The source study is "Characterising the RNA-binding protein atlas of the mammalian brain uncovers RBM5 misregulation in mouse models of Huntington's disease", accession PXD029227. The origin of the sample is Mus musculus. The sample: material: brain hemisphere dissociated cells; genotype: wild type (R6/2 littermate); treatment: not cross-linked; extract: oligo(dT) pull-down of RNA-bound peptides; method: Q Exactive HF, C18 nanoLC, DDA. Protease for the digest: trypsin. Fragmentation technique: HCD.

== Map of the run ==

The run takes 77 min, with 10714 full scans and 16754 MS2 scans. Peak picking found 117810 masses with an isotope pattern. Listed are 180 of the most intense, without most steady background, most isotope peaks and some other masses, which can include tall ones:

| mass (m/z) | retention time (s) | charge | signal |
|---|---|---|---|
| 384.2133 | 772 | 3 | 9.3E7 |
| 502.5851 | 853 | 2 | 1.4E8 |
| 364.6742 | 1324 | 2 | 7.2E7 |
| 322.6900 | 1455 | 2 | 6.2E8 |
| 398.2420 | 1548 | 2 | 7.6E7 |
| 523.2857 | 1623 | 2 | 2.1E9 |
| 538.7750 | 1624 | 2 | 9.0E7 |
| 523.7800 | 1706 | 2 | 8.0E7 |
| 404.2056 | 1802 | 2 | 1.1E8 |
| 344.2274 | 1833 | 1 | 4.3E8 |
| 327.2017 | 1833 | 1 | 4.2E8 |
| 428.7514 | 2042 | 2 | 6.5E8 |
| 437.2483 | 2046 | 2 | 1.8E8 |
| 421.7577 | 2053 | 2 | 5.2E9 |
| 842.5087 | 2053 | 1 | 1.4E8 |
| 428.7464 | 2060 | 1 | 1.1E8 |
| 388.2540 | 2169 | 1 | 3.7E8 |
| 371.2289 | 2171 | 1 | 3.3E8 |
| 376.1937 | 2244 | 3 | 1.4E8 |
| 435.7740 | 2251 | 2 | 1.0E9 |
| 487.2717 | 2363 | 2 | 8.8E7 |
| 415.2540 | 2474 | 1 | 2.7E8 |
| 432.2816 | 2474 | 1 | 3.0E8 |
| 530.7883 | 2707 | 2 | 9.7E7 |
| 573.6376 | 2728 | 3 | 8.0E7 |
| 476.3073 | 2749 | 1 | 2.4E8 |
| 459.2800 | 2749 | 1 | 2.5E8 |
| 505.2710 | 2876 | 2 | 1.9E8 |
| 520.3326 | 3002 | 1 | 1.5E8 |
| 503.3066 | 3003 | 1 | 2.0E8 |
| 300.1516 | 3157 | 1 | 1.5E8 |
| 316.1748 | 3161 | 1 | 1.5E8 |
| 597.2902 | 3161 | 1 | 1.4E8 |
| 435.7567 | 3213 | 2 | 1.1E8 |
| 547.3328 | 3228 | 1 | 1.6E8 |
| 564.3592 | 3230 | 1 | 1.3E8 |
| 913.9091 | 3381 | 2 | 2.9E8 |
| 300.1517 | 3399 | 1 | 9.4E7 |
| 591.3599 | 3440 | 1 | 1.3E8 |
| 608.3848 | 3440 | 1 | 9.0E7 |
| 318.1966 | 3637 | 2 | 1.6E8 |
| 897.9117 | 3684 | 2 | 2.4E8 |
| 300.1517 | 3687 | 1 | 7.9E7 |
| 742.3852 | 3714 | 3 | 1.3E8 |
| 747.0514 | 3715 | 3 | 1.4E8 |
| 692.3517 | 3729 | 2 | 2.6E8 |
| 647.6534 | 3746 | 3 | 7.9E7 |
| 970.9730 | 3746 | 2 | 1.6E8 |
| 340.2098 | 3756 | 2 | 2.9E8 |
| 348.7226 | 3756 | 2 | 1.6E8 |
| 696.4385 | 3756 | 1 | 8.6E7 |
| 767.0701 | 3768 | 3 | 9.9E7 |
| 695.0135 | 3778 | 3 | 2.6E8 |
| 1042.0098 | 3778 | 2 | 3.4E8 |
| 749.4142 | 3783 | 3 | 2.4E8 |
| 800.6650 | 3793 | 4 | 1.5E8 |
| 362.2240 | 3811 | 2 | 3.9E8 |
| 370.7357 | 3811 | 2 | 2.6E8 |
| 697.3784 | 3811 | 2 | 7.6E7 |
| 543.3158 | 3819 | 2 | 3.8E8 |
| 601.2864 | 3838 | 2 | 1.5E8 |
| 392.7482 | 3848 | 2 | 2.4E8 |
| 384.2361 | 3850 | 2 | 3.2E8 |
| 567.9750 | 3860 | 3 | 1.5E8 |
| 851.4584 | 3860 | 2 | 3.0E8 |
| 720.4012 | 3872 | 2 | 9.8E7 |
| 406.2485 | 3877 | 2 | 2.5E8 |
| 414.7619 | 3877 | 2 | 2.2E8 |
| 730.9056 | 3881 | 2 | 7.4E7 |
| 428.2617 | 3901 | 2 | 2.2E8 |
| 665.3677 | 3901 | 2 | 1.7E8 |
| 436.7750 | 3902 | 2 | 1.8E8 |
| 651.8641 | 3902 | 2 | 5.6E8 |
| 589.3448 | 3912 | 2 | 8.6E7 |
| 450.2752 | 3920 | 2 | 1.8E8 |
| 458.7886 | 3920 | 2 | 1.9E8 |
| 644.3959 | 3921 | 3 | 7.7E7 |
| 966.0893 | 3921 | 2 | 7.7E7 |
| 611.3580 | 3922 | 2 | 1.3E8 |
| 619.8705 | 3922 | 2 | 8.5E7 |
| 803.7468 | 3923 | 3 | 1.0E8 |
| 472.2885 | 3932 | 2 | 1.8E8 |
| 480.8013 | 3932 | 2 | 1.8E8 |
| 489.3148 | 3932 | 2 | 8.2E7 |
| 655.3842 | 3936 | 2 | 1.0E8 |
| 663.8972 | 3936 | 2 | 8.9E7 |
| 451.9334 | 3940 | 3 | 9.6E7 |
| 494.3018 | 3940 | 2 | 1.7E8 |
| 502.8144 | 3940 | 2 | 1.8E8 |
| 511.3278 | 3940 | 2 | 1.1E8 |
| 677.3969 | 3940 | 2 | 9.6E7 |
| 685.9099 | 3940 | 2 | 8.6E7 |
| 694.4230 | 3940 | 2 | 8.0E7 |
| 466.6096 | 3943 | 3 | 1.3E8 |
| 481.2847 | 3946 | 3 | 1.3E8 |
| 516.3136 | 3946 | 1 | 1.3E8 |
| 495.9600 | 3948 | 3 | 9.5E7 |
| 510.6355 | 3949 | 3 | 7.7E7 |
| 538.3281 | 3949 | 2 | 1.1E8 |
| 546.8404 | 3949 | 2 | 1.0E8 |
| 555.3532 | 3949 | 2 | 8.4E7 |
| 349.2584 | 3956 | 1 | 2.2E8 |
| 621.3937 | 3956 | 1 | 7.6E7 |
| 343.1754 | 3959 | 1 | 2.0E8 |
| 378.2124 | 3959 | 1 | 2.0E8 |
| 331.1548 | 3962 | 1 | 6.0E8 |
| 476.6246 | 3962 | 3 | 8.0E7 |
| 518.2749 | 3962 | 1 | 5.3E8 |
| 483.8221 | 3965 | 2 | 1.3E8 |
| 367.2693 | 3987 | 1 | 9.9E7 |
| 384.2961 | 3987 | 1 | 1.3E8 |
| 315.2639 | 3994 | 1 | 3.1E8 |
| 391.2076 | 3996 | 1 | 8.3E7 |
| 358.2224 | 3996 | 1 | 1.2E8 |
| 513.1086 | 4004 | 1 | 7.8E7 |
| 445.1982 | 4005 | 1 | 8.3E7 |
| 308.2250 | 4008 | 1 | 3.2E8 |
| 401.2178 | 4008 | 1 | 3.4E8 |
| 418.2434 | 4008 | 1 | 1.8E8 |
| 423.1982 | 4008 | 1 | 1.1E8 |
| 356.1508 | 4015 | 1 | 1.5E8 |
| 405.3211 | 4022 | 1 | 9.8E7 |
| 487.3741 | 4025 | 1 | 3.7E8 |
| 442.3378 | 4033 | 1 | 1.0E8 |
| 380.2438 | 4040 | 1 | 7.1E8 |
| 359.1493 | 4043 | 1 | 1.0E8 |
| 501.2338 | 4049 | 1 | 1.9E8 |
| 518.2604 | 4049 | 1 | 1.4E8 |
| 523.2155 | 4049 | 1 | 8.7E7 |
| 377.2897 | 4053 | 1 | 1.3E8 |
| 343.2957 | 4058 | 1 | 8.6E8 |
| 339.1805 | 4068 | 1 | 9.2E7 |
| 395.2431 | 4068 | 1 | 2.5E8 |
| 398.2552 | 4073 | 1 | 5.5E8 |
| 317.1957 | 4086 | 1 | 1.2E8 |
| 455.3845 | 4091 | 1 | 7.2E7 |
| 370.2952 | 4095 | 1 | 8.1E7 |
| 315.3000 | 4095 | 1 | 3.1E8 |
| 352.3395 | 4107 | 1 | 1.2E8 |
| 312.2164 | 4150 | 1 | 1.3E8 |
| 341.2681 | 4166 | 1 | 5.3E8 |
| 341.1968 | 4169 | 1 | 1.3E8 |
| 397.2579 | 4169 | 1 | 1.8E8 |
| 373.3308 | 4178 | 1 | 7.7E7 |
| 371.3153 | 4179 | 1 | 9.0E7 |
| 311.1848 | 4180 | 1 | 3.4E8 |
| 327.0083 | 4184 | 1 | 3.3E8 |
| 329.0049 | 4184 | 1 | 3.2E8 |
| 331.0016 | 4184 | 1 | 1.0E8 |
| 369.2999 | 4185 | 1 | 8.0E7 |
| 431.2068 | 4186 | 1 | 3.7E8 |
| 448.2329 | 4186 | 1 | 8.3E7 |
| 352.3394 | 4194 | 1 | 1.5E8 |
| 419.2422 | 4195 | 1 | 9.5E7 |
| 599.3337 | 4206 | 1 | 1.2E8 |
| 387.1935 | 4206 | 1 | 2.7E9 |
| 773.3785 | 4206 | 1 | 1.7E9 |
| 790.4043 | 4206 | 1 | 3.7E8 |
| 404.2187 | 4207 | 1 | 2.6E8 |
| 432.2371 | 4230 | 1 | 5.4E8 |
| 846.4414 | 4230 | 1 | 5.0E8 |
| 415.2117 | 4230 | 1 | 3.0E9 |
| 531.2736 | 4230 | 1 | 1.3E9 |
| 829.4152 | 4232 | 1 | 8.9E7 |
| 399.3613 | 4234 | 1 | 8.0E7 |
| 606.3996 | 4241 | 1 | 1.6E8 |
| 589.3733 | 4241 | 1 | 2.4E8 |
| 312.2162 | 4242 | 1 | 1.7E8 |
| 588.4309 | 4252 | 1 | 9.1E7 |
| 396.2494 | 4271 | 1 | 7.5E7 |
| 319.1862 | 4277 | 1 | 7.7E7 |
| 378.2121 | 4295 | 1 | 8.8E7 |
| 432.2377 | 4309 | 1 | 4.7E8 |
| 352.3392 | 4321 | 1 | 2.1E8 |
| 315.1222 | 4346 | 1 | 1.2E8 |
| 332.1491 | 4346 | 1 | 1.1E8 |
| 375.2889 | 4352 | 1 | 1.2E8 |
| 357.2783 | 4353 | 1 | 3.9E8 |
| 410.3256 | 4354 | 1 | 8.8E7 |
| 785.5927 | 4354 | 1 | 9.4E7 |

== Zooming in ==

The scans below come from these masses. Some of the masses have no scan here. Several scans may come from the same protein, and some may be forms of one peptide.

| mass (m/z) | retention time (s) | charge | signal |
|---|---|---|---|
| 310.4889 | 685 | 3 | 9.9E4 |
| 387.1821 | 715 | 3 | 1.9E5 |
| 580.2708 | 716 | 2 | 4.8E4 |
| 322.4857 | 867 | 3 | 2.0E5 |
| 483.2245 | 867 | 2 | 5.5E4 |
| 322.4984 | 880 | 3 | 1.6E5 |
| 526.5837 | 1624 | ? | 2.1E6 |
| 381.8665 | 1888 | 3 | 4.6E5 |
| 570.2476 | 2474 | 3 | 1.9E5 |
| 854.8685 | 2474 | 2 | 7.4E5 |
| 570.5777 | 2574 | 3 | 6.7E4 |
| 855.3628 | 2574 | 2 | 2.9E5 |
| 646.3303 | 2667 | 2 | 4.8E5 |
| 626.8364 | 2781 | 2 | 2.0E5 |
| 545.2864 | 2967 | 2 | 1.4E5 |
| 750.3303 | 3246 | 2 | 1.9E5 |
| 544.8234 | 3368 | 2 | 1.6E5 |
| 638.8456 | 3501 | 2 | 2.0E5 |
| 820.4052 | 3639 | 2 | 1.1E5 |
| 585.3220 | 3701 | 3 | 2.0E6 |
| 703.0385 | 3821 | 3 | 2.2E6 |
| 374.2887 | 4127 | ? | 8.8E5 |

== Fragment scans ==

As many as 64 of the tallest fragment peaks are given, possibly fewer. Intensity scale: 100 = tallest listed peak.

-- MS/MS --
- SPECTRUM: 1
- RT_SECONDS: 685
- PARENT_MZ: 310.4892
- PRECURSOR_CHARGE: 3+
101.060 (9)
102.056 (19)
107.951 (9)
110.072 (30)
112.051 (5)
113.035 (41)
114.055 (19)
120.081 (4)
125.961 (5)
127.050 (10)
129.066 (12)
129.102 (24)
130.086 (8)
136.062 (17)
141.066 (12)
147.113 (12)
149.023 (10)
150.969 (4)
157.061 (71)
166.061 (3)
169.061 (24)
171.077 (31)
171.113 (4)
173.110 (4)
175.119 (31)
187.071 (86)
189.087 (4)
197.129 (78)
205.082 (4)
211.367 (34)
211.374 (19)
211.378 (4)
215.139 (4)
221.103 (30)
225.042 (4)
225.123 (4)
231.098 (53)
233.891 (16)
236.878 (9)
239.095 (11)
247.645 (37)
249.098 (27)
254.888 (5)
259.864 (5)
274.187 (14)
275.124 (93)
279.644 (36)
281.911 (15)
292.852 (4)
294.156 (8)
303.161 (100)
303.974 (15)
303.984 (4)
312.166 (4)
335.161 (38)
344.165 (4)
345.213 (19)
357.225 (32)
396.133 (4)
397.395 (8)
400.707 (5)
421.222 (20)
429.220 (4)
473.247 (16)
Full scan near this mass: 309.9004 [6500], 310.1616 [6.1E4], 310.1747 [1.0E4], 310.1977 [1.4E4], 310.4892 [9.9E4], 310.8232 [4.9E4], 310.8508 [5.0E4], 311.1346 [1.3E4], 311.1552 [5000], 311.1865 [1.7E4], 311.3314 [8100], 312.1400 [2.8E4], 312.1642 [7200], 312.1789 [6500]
Interpretation: ELEHM(ox)VR
Confidence: 99%
From: D-aminoacyl-tRNA deacylase 1 (Dtd1, Q9DD18)
Identified fragments: 102.056: a1 | 110.072: immonium H | 175.119: y1 | 215.139: a2 | 225.123: b2-H2O | 247.645: y4-CH4SO++ | 274.187: y2 | 279.644: y4++ | 312.166: y5-CH4SO++ | 335.161: y5-H2O++ | 344.165: y5++ | 357.225: y3-CH4SO | 400.707: y6++ | 421.222: y3

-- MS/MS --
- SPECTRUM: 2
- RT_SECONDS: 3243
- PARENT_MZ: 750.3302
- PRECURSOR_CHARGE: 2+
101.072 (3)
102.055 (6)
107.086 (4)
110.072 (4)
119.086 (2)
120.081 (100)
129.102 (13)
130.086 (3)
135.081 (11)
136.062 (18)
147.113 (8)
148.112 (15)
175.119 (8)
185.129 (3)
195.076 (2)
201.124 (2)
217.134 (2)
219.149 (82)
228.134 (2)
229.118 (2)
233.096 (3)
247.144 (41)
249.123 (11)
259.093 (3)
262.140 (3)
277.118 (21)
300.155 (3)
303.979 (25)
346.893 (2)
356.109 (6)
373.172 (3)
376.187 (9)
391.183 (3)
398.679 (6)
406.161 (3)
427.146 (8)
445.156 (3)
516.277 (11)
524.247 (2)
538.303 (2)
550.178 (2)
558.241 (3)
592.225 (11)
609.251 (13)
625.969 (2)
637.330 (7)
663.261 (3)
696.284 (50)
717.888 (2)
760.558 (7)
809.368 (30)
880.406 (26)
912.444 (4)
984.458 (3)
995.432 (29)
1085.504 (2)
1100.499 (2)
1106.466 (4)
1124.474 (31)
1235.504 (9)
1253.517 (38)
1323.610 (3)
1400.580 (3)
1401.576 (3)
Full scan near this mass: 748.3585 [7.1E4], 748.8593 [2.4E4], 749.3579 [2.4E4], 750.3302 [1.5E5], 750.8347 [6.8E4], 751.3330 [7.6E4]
Interpretation: VFEEDALSW(diox)EDK
Confidence: 90%
From: Cytoplasmic dynein 1 heavy chain 1 (Dync1h1, Q9JHU4)
Identified fragments: 102.055: immonium E | 120.081: immonium F | 129.102: y1-H2O | 130.086: y1-NH3 | 147.113: y1 | 185.129: int. AL | 201.124: int. LS | 219.149: a2 | 247.144: b2 | 249.123: int. FE-CO | 259.093: int. EE | 262.140: y2 | 277.118: int. FE | 300.155: int. DAL | 373.172: y3-H2O | 376.187: b3 | 391.183: y3 | 406.161: int. FEE | 445.156: int. EEDA | 550.178: int. SW(diox)ED | 592.225: y4-NH3 | 609.251: y4 | 696.284: y5 | 809.368: y6 | 880.406: y7 | 995.432: y8 | 1106.466: y9-H2O | 1124.474: y9 | 1235.504: y10-H2O | 1253.517: y10 | 1400.580: y11 | 1401.576: y11 isotope

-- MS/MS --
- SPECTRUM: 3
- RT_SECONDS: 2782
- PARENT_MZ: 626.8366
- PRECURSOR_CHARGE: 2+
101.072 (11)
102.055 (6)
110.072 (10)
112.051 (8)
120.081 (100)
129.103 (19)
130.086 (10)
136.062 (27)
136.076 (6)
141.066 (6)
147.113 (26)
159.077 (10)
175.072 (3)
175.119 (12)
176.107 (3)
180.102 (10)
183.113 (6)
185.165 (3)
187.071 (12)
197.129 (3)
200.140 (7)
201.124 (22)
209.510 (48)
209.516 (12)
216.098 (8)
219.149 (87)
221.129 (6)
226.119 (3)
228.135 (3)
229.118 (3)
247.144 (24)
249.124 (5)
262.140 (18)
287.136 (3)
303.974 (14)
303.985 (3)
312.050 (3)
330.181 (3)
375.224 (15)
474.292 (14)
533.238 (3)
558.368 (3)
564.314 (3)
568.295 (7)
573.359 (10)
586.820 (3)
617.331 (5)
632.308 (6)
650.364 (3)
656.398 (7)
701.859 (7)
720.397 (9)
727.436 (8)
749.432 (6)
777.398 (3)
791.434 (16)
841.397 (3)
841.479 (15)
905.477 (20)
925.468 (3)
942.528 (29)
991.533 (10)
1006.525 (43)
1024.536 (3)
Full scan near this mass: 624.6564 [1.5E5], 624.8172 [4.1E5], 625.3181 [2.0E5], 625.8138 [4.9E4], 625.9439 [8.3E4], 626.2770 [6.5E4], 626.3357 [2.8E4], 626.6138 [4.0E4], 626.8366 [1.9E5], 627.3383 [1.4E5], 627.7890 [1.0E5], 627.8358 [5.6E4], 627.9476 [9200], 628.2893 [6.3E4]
Interpretation: VFTNAM(ox)VVLDK
Confidence: 99%
From: Ras-specific guanine nucleotide-releasing factor 1 (Rasgrf1, P27671)
Identified fragments: 120.081: immonium F | 129.103: y1-H2O | 130.086: y1-NH3 | 147.113: y1 | 201.124: int. LD-CO | 216.098: int. TN | 219.149: a2 | 221.129: int. FT-CO | 229.118: int. LD | 247.144: b2 | 249.124: int. FT | 262.140: y2 | 287.136: int. TNA | 330.181: b3-H2O | 375.224: y3 | 474.292: y4 | 568.295: y10-H2O++ | 573.359: y5 | 656.398: y6-CH4SO | 720.397: y6 | 727.436: y7-CH4SO | 791.434: y7 | 841.479: y8-CH4SO | 905.477: y8 | 942.528: y9-CH4SO | 991.533: b9 | 1006.525: y9

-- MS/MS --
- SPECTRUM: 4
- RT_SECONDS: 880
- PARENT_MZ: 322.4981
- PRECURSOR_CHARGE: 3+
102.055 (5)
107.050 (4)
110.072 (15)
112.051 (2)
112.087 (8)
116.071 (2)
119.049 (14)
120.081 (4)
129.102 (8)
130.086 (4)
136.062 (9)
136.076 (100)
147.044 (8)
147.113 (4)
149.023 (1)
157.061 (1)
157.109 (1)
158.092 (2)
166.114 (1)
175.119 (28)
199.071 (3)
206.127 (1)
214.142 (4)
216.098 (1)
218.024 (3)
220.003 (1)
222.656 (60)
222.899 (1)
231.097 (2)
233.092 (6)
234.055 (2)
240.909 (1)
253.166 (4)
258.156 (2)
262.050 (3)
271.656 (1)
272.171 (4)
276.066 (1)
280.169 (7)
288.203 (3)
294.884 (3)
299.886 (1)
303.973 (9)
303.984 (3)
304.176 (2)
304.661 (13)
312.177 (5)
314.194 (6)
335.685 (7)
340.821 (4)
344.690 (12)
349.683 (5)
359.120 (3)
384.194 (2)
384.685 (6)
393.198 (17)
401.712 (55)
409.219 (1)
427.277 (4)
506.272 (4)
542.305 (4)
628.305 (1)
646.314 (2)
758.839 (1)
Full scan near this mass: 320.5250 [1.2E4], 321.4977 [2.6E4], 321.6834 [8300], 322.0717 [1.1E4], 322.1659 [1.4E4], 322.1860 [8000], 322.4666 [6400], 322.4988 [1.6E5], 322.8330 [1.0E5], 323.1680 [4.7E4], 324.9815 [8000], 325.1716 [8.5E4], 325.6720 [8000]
Interpretation: YNEDIRR
Confidence: 99%
From: Mitochondrial fission 1 protein (Fis1, Q9CQ92)
Identified fragments: 102.055: immonium E | 112.087: immonium R-NH3 | 136.076: immonium Y | 157.109: y1-H2O | 158.092: y1-NH3 | 166.114: y2++ | 175.119: y1 | 214.142: y3-NH3++ | 222.656: y3++ | 271.656: y4-NH3++ | 280.169: y4++ | 314.194: y2-NH3 | 335.685: y5-H2O++ | 344.690: y5++ | 359.120: int. NED | 393.198: y6-NH3++ | 401.712: y6++ | 427.277: y3-NH3 | 542.305: y4-NH3

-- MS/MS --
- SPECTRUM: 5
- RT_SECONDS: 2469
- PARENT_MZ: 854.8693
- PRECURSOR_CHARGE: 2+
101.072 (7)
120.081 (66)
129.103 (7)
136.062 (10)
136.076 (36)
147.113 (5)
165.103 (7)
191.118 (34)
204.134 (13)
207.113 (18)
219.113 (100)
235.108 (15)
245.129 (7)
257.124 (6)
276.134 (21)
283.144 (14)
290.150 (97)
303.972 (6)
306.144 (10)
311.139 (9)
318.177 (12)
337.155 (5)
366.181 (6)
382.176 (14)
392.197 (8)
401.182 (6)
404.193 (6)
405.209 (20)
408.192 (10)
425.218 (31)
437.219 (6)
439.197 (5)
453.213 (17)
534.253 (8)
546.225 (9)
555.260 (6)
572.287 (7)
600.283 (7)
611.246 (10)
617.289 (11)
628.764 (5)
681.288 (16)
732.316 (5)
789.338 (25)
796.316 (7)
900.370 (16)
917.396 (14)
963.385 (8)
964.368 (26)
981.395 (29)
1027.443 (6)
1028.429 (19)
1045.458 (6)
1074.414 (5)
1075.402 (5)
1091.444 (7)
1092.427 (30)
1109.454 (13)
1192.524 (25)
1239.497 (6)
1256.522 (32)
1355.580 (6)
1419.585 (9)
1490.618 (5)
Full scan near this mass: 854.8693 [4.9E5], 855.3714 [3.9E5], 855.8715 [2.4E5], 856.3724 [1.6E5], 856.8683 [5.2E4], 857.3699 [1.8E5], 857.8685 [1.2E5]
Interpretation: FAAYFQQGDM(ox)ESNGK
Confidence: 99%
From: Glucose-6-phosphate isomerase (Gpi, P06745)
Identified fragments: 101.072: immonium Q | 120.081: immonium F | 129.103: y1-H2O | 136.076: immonium Y | 147.113: y1 | 191.118: a2 | 204.134: y2 | 207.113: int. AY-CO | 219.113: b2 | 235.108: int. AY | 257.124: int. QQ | 276.134: int. FQ | 283.144: int. YF-CO | 290.150: b3 | 306.144: int. AAY | 311.139: int. YF | 318.177: y3 | 382.176: int. AYF | 404.193: int. FQQ | 405.209: y4 | 425.218: a4 | 439.197: int. YFQ | 453.213: b4 | 534.253: y5 | 546.225: y10-H2O++ | 572.287: a5 | 600.283: b5 | 617.289: y6-CH4SO | 628.764: y11++ | 681.288: y6 | 732.316: y7-CH4SO | 789.338: y8-CH4SO | 796.316: y7 | 917.396: y9-CH4SO | 963.385: y9-H2O | 964.368: y9-NH3 | 981.395: y9 | 1045.458: y10-CH4SO | 1091.444: y10-H2O | 1092.427: y10-NH3 | 1109.454: y10 | 1192.524: y11-CH4SO | 1239.497: y11-NH3 | 1256.522: y11 | 1355.580: y12-CH4SO | 1419.585: y12 | 1490.618: y13

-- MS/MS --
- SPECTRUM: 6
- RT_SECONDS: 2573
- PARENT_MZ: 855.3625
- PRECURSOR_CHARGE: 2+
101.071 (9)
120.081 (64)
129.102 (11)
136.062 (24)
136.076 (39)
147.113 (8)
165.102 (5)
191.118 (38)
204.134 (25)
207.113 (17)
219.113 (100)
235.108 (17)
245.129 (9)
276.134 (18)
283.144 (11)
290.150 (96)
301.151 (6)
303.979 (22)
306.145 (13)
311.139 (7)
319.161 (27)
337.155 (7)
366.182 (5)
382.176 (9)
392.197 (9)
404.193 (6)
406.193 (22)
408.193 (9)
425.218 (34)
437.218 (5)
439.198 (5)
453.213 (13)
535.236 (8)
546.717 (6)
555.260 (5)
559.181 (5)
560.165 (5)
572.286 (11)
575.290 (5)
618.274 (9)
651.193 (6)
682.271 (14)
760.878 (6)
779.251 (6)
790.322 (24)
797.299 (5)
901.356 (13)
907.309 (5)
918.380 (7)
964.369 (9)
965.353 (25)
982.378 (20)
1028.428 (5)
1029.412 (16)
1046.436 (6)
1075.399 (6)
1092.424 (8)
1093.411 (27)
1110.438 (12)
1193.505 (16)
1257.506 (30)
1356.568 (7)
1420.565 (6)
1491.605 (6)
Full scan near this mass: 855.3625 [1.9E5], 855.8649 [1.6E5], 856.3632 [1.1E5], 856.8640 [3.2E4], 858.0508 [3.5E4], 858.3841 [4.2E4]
Compared with scan 5, this peptide measures about 0.99 Da heavier. Recurring here: scan 5's b2, b3, b4, y1 and y2. Moved by the same mass: scan 5's y3 to 319.161, y4 to 406.193, y5 to 535.236, y6 to 682.271, y7 to 797.299.
Interpretation: FAAYFQQGDM(ox)ESN(deam)GK
Confidence: 99%
From: Glucose-6-phosphate isomerase (Gpi, P06745)
Identified fragments: 101.071: immonium Q | 120.081: immonium F | 129.102: y1-H2O | 136.076: immonium Y | 147.113: y1 | 191.118: a2 | 204.134: y2 | 207.113: int. AY-CO | 219.113: b2 | 235.108: int. AY | 276.134: int. FQ | 283.144: int. YF-CO | 290.150: b3 | 301.151: y3-H2O | 306.145: int. AAY | 311.139: int. YF | 319.161: y3 | 382.176: int. AYF | 404.193: int. FQQ | 406.193: y4 | 425.218: a4 | 439.198: int. YFQ | 453.213: b4 | 535.236: y5 | 546.717: y10-H2O++ | 618.274: y6-CH4SO | 682.271: y6 | 790.322: y8-CH4SO | 797.299: y7 | 918.380: y9-CH4SO | 964.369: y9-H2O | 965.353: y9-NH3 | 982.378: y9 | 1046.436: y10-CH4SO | 1092.424: y10-H2O | 1093.411: y10-NH3 | 1110.438: y10 | 1193.505: y11-CH4SO | 1257.506: y11 | 1356.568: y12-CH4SO | 1420.565: y12 | 1491.605: y13

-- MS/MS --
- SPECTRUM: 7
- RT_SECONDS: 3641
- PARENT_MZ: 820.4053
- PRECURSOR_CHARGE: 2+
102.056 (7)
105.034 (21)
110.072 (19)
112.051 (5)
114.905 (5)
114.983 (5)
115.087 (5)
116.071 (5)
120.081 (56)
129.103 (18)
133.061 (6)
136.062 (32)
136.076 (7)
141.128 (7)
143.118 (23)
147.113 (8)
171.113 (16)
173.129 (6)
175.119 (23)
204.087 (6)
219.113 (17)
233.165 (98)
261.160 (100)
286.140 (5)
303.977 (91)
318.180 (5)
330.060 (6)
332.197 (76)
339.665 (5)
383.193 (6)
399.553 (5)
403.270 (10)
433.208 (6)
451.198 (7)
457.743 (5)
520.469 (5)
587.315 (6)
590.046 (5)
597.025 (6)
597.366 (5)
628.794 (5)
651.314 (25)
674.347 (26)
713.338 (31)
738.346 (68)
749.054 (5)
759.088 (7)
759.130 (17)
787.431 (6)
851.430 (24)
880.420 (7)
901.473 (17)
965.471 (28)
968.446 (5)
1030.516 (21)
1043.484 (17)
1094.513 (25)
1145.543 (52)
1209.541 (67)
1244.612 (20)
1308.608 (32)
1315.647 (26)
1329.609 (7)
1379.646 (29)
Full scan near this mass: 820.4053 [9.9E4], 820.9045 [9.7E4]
Interpretation: IFAVDENLSSIM(ox)ER
Confidence: 99%
From: Ubiquitin carboxyl-terminal hydrolase 15 (Usp15, Q8R5H1)
Identified fragments: 102.056: immonium E | 120.081: immonium F | 143.118: int. AV-CO | 171.113: int. AV | 175.119: y1 | 219.113: int. FA | 233.165: a2 | 261.160: b2 | 286.140: int. AVD | 318.180: int. FAV | 332.197: b3 | 433.208: int. FAVD | 451.198: y3 | 587.315: y5-CH4SO | 651.314: y5 | 674.347: y6-CH4SO | 738.346: y6 | 787.431: y7-CH4SO | 851.430: y7 | 901.473: y8-CH4SO | 965.471: y8 | 1030.516: y9-CH4SO | 1094.513: y9 | 1145.543: y10-CH4SO | 1209.541: y10 | 1244.612: y11-CH4SO | 1308.608: y11 | 1315.647: y12-CH4SO | 1379.646: y12

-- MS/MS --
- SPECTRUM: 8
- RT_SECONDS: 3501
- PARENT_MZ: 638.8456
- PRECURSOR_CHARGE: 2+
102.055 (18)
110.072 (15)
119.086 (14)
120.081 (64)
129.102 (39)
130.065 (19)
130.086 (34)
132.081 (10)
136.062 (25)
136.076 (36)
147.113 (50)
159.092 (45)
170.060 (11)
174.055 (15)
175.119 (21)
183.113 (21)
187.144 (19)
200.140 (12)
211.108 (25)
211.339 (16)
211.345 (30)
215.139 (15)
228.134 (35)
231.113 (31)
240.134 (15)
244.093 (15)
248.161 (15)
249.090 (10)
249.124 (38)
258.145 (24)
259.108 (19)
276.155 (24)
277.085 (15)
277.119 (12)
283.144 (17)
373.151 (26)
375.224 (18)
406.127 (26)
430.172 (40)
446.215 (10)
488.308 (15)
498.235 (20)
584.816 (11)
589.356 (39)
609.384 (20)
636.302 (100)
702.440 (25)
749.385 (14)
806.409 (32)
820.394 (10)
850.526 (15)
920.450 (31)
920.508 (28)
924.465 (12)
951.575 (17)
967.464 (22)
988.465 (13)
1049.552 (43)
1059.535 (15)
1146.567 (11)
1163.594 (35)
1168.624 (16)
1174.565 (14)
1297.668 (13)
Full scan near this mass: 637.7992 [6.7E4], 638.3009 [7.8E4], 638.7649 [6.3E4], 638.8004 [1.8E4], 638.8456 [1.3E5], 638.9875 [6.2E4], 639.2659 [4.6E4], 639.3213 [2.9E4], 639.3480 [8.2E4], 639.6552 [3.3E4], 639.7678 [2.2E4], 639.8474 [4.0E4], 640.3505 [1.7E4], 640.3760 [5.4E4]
Interpretation: INEW(diox)LTLVEK
Confidence: 90%
From: Cytoplasmic dynein 1 heavy chain 1 (Dync1h1, Q9JHU4)
Identified fragments: 102.055: immonium E | 129.102: y1-H2O | 130.086: y1-NH3 | 147.113: y1 | 159.092: immonium W | 200.140: a2 | 211.108: b2-NH3 | 228.134: b2 | 258.145: y2-H2O | 276.155: y2 | 375.224: y3 | 488.308: y4 | 589.356: y5 | 702.440: y6 | 920.508: y7 | 1049.552: y8 | 1146.567: y9-NH3 | 1163.594: y9

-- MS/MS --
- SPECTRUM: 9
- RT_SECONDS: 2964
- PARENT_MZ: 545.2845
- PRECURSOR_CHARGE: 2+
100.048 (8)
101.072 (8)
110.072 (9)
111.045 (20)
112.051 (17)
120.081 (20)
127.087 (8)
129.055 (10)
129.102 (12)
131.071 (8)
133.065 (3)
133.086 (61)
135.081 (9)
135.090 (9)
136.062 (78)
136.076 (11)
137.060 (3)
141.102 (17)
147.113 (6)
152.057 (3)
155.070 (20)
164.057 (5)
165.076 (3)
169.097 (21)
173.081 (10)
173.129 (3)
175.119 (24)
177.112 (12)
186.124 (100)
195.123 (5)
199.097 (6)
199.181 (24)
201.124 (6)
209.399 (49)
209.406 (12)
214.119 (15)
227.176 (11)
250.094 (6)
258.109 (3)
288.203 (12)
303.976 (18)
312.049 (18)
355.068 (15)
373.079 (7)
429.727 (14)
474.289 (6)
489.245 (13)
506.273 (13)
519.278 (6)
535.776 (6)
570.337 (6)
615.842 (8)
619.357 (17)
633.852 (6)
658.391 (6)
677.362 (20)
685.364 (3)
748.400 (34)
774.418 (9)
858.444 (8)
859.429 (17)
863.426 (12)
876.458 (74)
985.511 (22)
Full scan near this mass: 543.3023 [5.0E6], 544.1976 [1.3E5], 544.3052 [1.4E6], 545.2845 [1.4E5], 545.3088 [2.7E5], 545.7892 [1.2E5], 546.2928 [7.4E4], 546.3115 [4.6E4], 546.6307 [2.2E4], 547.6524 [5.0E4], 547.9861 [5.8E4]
Interpretation: NVQELW(diox)LR
Confidence: 90%
From: Enoyl-CoA delta isomerase 1, mitochondrial (Eci1, P42125)
Identified fragments: 101.072: immonium Q | 175.119: y1 | 186.124: a2 | 214.119: b2 | 288.203: y2 | 429.727: y6-H2O++ | 489.245: y3-NH3 | 506.273: y3 | 619.357: y4 | 748.400: y5 | 858.444: y6-H2O | 859.429: y6-NH3 | 876.458: y6

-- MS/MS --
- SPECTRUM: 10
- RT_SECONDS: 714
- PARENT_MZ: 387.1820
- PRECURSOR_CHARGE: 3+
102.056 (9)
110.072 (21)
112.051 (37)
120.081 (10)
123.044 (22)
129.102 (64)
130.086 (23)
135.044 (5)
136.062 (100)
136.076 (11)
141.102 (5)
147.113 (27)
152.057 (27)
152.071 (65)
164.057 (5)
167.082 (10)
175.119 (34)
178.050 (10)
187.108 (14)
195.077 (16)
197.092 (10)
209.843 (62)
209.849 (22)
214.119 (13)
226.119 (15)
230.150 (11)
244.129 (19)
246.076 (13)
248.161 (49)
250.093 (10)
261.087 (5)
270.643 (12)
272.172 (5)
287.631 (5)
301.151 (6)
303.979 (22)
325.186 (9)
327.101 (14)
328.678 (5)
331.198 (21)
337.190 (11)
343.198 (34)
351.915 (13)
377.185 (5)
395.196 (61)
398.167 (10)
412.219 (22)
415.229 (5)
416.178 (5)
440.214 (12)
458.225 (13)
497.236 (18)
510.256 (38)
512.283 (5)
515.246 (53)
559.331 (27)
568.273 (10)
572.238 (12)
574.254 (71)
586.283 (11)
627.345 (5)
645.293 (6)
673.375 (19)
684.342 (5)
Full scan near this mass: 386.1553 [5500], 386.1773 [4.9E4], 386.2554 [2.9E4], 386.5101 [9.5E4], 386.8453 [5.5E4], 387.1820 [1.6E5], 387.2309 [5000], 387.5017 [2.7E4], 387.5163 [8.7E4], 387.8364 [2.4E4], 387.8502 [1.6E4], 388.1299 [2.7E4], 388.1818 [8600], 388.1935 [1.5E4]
Interpretation: KDVDGAYM(diox)TK
Confidence: 90%
From: Keratin, type II cytoskeletal 1 (KRT1, P04264, Homo sapiens) (or a close relative), a common contaminant
Identified fragments: 129.102: y1-H2O | 130.086: y1-NH3 | 136.076: immonium Y | 147.113: y1 | 197.092: y3-H2O++ | 226.119: b2-H2O | 230.150: y2-H2O | 244.129: b2 | 248.161: y2 | 287.631: y4++ | 325.186: b3-H2O | 343.198: b3 | 440.214: b4-H2O | 458.225: b4 | 497.236: b5-H2O | 515.246: b5 | 568.273: b6-H2O | 574.254: y4 | 586.283: b6 | 645.293: y5

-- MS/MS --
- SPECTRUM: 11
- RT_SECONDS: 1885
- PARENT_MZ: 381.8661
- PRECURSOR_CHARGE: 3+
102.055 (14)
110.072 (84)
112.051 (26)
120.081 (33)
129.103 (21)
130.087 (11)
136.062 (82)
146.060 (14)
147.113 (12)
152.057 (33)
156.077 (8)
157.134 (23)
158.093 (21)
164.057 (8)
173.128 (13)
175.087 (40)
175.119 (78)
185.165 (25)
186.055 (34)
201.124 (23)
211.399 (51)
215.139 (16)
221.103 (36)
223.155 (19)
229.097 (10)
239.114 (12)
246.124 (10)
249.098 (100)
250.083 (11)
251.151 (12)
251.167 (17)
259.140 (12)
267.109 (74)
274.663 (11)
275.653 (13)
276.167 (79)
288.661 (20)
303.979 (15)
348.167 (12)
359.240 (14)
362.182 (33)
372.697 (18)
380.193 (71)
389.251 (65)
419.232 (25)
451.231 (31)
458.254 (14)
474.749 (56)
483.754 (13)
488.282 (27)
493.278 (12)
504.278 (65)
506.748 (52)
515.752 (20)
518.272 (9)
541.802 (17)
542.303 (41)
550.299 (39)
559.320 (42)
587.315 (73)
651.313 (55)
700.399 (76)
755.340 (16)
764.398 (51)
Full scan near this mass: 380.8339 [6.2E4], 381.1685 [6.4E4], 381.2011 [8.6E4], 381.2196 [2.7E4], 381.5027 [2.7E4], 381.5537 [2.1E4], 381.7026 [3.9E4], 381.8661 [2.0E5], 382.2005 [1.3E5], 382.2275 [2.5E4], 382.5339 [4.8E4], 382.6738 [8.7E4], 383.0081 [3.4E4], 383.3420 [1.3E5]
Interpretation: LEHIM(ox)DLTR
Confidence: 99%
From: Cytoplasmic dynein 1 heavy chain 1 (Dync1h1, Q9JHU4)
Identified fragments: 102.055: immonium E | 110.072: immonium H | 158.093: y1-NH3 | 175.119: y1 | 215.139: a2 | 259.140: y2-NH3 | 276.167: y2 | 362.182: b3-H2O | 380.193: b3 | 389.251: y3 | 419.232: y7-CH4SO++ | 451.231: y7++ | 483.754: y8-CH4SO++ | 493.278: b4 | 504.278: y4 | 506.748: y8-H2O++ | 515.752: y8++ | 587.315: y5-CH4SO | 651.313: y5 | 700.399: y6-CH4SO | 755.340: b6 | 764.398: y6

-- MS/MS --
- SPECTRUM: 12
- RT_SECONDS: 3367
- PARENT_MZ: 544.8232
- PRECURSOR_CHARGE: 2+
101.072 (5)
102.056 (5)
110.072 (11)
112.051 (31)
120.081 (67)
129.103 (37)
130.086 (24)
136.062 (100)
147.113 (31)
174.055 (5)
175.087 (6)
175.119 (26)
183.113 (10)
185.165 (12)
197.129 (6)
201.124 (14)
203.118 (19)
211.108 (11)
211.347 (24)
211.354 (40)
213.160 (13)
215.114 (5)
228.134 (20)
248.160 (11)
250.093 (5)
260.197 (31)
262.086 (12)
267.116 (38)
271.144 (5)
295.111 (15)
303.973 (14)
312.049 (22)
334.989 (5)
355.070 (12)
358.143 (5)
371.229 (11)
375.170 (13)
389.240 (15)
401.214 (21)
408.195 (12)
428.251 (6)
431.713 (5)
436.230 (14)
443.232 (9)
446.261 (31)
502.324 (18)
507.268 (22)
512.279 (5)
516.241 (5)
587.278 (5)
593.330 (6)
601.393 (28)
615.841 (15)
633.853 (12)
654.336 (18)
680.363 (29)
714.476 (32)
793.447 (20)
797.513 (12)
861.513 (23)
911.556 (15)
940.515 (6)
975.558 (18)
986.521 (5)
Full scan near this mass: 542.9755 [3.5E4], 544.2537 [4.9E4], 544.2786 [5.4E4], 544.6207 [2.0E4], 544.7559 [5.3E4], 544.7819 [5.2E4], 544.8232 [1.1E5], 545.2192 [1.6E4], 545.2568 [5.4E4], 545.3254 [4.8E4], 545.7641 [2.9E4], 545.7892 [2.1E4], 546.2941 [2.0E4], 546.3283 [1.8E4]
Interpretation: INM(ox)LVIELK
Confidence: 99%
From: Cytoplasmic dynein 1 heavy chain 1 (Dync1h1, Q9JHU4)
Identified fragments: 102.056: immonium E | 129.103: y1-H2O | 130.086: y1-NH3 | 147.113: y1 | 211.108: b2-NH3 | 228.134: b2 | 260.197: y2 | 358.143: b3-NH3 | 371.229: y3-H2O | 375.170: b3 | 389.240: y3 | 502.324: y4 | 601.393: y5 | 714.476: y6 | 797.513: y7-CH4SO | 861.513: y7 | 911.556: y8-CH4SO | 975.558: y8

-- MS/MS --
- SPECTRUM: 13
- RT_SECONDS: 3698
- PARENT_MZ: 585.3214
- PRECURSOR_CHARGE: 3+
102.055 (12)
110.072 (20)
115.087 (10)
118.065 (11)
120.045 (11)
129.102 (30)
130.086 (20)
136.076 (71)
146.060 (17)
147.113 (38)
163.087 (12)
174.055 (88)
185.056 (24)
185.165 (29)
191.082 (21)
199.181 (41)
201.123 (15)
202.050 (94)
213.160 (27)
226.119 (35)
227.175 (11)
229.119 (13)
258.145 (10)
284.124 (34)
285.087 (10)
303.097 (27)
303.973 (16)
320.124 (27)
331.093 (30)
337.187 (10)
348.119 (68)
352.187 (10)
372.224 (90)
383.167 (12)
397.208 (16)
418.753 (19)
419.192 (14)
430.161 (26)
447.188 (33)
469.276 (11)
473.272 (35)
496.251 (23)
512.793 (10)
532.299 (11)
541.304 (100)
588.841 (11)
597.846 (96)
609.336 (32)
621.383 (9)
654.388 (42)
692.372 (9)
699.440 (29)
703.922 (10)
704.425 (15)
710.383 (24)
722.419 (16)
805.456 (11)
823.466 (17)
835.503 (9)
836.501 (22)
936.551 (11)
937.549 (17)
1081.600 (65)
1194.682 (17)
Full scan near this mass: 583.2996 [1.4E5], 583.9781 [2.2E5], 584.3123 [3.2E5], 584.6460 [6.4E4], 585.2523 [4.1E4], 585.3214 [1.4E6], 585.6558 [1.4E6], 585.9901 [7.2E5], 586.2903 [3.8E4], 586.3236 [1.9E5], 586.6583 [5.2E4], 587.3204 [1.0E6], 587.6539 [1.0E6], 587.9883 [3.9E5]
Interpretation: W(diox)EVLIGSTHILTPQK
Confidence: 90%
From: Syntaxin-binding protein 1 (Stxbp1, O08599)
Identified fragments: 102.055: immonium E | 110.072: immonium H | 129.102: y1-H2O | 130.086: y1-NH3 | 147.113: y1 | 185.165: int. VL-CO | 191.082: a1 | 199.181: int. LI-CO | 201.123: int. EV-CO | 213.160: int. VL | 226.119: int. PQ | 227.175: int. LI | 229.119: int. EV | 258.145: y2-NH3 | 320.124: a2 | 348.119: b2 | 372.224: y3 | 383.167: int. GSTH | 418.753: y7++ | 419.192: a3 | 447.188: b3 | 469.276: y8++ | 473.272: y4 | 512.793: y9++ | 532.299: y10-H2O++ | 541.304: y10++ | 588.841: y11-H2O++ | 597.846: y11++ | 654.388: y12++ | 699.440: y6 | 703.922: y13++ | 704.425: y13++ isotope | 836.501: y7 | 937.549: y8 | 1081.600: y10 | 1194.682: y11

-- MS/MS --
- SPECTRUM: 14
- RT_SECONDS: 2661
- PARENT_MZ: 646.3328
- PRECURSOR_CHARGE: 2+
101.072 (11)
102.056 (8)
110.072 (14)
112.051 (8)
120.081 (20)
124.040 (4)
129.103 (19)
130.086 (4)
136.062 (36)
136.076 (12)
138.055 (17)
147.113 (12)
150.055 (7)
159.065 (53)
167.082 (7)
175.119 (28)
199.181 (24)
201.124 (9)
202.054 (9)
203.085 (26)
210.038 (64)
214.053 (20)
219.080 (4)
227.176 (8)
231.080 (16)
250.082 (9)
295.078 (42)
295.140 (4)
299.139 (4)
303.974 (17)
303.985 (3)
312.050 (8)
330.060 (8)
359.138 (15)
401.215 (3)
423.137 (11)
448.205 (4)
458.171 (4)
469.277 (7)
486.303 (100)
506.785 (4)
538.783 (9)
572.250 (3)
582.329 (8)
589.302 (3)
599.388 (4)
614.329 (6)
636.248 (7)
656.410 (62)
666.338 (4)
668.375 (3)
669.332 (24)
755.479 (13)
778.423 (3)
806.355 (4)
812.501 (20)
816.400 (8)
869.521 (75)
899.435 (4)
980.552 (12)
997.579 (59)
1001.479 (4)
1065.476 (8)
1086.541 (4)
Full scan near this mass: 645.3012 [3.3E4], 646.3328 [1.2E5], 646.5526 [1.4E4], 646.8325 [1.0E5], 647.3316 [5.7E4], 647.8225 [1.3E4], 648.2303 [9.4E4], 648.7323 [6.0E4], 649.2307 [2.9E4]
Interpretation: M(ox)M(ox)QGGVGIPTIR
Confidence: 99%
From: Casein kinase I isoform delta (Csnk1d, Q9DC28)
Identified fragments: 101.072: immonium Q | 175.119: y1 | 231.080: b2-CH4SO | 295.078: b2 | 359.138: b3-CH4SO | 423.137: b3 | 469.277: y4-NH3 | 486.303: y4 | 572.250: b6-CH4SO | 599.388: y5 | 614.329: p-CH4SO++ | 636.248: b6 | 656.410: y6 | 755.479: y7 | 806.355: b8 | 812.501: y8 | 869.521: y9 | 980.552: y10-NH3 | 997.579: y10

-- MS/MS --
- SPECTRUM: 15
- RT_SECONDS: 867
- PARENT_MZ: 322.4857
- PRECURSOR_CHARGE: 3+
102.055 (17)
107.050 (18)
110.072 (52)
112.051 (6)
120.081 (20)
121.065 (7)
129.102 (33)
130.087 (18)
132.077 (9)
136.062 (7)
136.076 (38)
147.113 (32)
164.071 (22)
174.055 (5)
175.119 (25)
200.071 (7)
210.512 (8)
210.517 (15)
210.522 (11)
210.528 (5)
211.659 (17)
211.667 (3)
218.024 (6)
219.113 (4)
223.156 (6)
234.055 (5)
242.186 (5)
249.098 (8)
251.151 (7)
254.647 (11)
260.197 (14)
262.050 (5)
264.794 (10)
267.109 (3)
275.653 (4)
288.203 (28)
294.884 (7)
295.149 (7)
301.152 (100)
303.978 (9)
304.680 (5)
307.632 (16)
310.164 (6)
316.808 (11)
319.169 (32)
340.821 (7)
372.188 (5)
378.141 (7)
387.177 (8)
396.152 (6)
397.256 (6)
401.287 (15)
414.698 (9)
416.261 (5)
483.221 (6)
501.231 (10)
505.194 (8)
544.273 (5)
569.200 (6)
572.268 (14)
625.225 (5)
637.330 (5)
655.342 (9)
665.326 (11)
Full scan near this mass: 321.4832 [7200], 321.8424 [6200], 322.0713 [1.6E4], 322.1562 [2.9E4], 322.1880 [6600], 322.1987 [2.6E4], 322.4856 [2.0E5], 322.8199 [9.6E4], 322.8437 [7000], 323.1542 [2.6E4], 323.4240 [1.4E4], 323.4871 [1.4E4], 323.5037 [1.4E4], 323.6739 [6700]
Interpretation: M(ox)YEEHLK
Confidence: 99%
From: Enhancer of rudimentary homolog (Erh, P84089)
Identified fragments: 102.055: immonium E | 110.072: immonium H | 129.102: y1-H2O | 130.087: y1-NH3 | 136.076: immonium Y | 147.113: y1 | 242.186: y2-H2O | 254.647: y4-H2O++ | 260.197: y2 | 301.152: p-CH4SO+++ | 316.808: p-NH3+++ | 319.169: y5-H2O++ | 378.141: int. EEH-H2O | 396.152: int. EEH | 397.256: y3 | 483.221: p++ | 505.194: b4-CH4SO | 637.330: y5-H2O | 655.342: y5

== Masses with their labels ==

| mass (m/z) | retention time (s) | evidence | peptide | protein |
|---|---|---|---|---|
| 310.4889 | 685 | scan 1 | ELEHM(ox)VR | Dtd1 |
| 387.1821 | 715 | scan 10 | KDVDGAYM(diox)TK | KRT1 of Homo sapiens (or a close relative), a contaminant |
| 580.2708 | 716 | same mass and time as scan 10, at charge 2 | KDVDGAYM(diox)TK | KRT1 of Homo sapiens (or a close relative), a contaminant |
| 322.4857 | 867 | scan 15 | M(ox)YEEHLK | Erh |
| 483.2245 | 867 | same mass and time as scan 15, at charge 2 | M(ox)YEEHLK | Erh |
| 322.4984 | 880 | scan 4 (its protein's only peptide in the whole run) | YNEDIRR | Fis1 (rests on one peptide) |
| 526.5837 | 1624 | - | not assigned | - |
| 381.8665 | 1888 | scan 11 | LEHIM(ox)DLTR | Dync1h1 |
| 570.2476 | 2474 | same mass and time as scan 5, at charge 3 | FAAYFQQGDM(ox)ESNGK | Gpi |
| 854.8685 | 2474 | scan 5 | FAAYFQQGDM(ox)ESNGK | Gpi |
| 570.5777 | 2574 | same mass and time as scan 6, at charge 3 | FAAYFQQGDM(ox)ESN(deam)GK | Gpi |
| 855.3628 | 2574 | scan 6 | FAAYFQQGDM(ox)ESN(deam)GK | Gpi |
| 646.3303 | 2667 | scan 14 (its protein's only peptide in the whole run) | M(ox)M(ox)QGGVGIPTIR | Csnk1d (rests on one peptide) |
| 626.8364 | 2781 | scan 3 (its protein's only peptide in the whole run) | VFTNAM(ox)VVLDK | Rasgrf1 (rests on one peptide) |
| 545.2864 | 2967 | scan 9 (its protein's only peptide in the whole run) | NVQELW(diox)LR | Eci1 (rests on one peptide) |
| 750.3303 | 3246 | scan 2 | VFEEDALSW(diox)EDK | Dync1h1 |
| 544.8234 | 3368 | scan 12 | INM(ox)LVIELK | Dync1h1 |
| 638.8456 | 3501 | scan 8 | INEW(diox)LTLVEK | Dync1h1 |
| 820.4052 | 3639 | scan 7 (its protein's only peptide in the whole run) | IFAVDENLSSIM(ox)ER | Usp15 (rests on one peptide) |
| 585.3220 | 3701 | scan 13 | W(diox)EVLIGSTHILTPQK | Stxbp1 |
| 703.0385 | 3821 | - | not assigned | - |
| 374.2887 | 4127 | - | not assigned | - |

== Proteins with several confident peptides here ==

- Scans 2, 8, 11 and 12: 4 peptides of Cytoplasmic dynein 1 heavy chain 1 (Dync1h1, Q9JHU4). These scans cover residues 1394-1402, 1513-1524, 1696-1705 and 2441-2449 of its 4644 residues.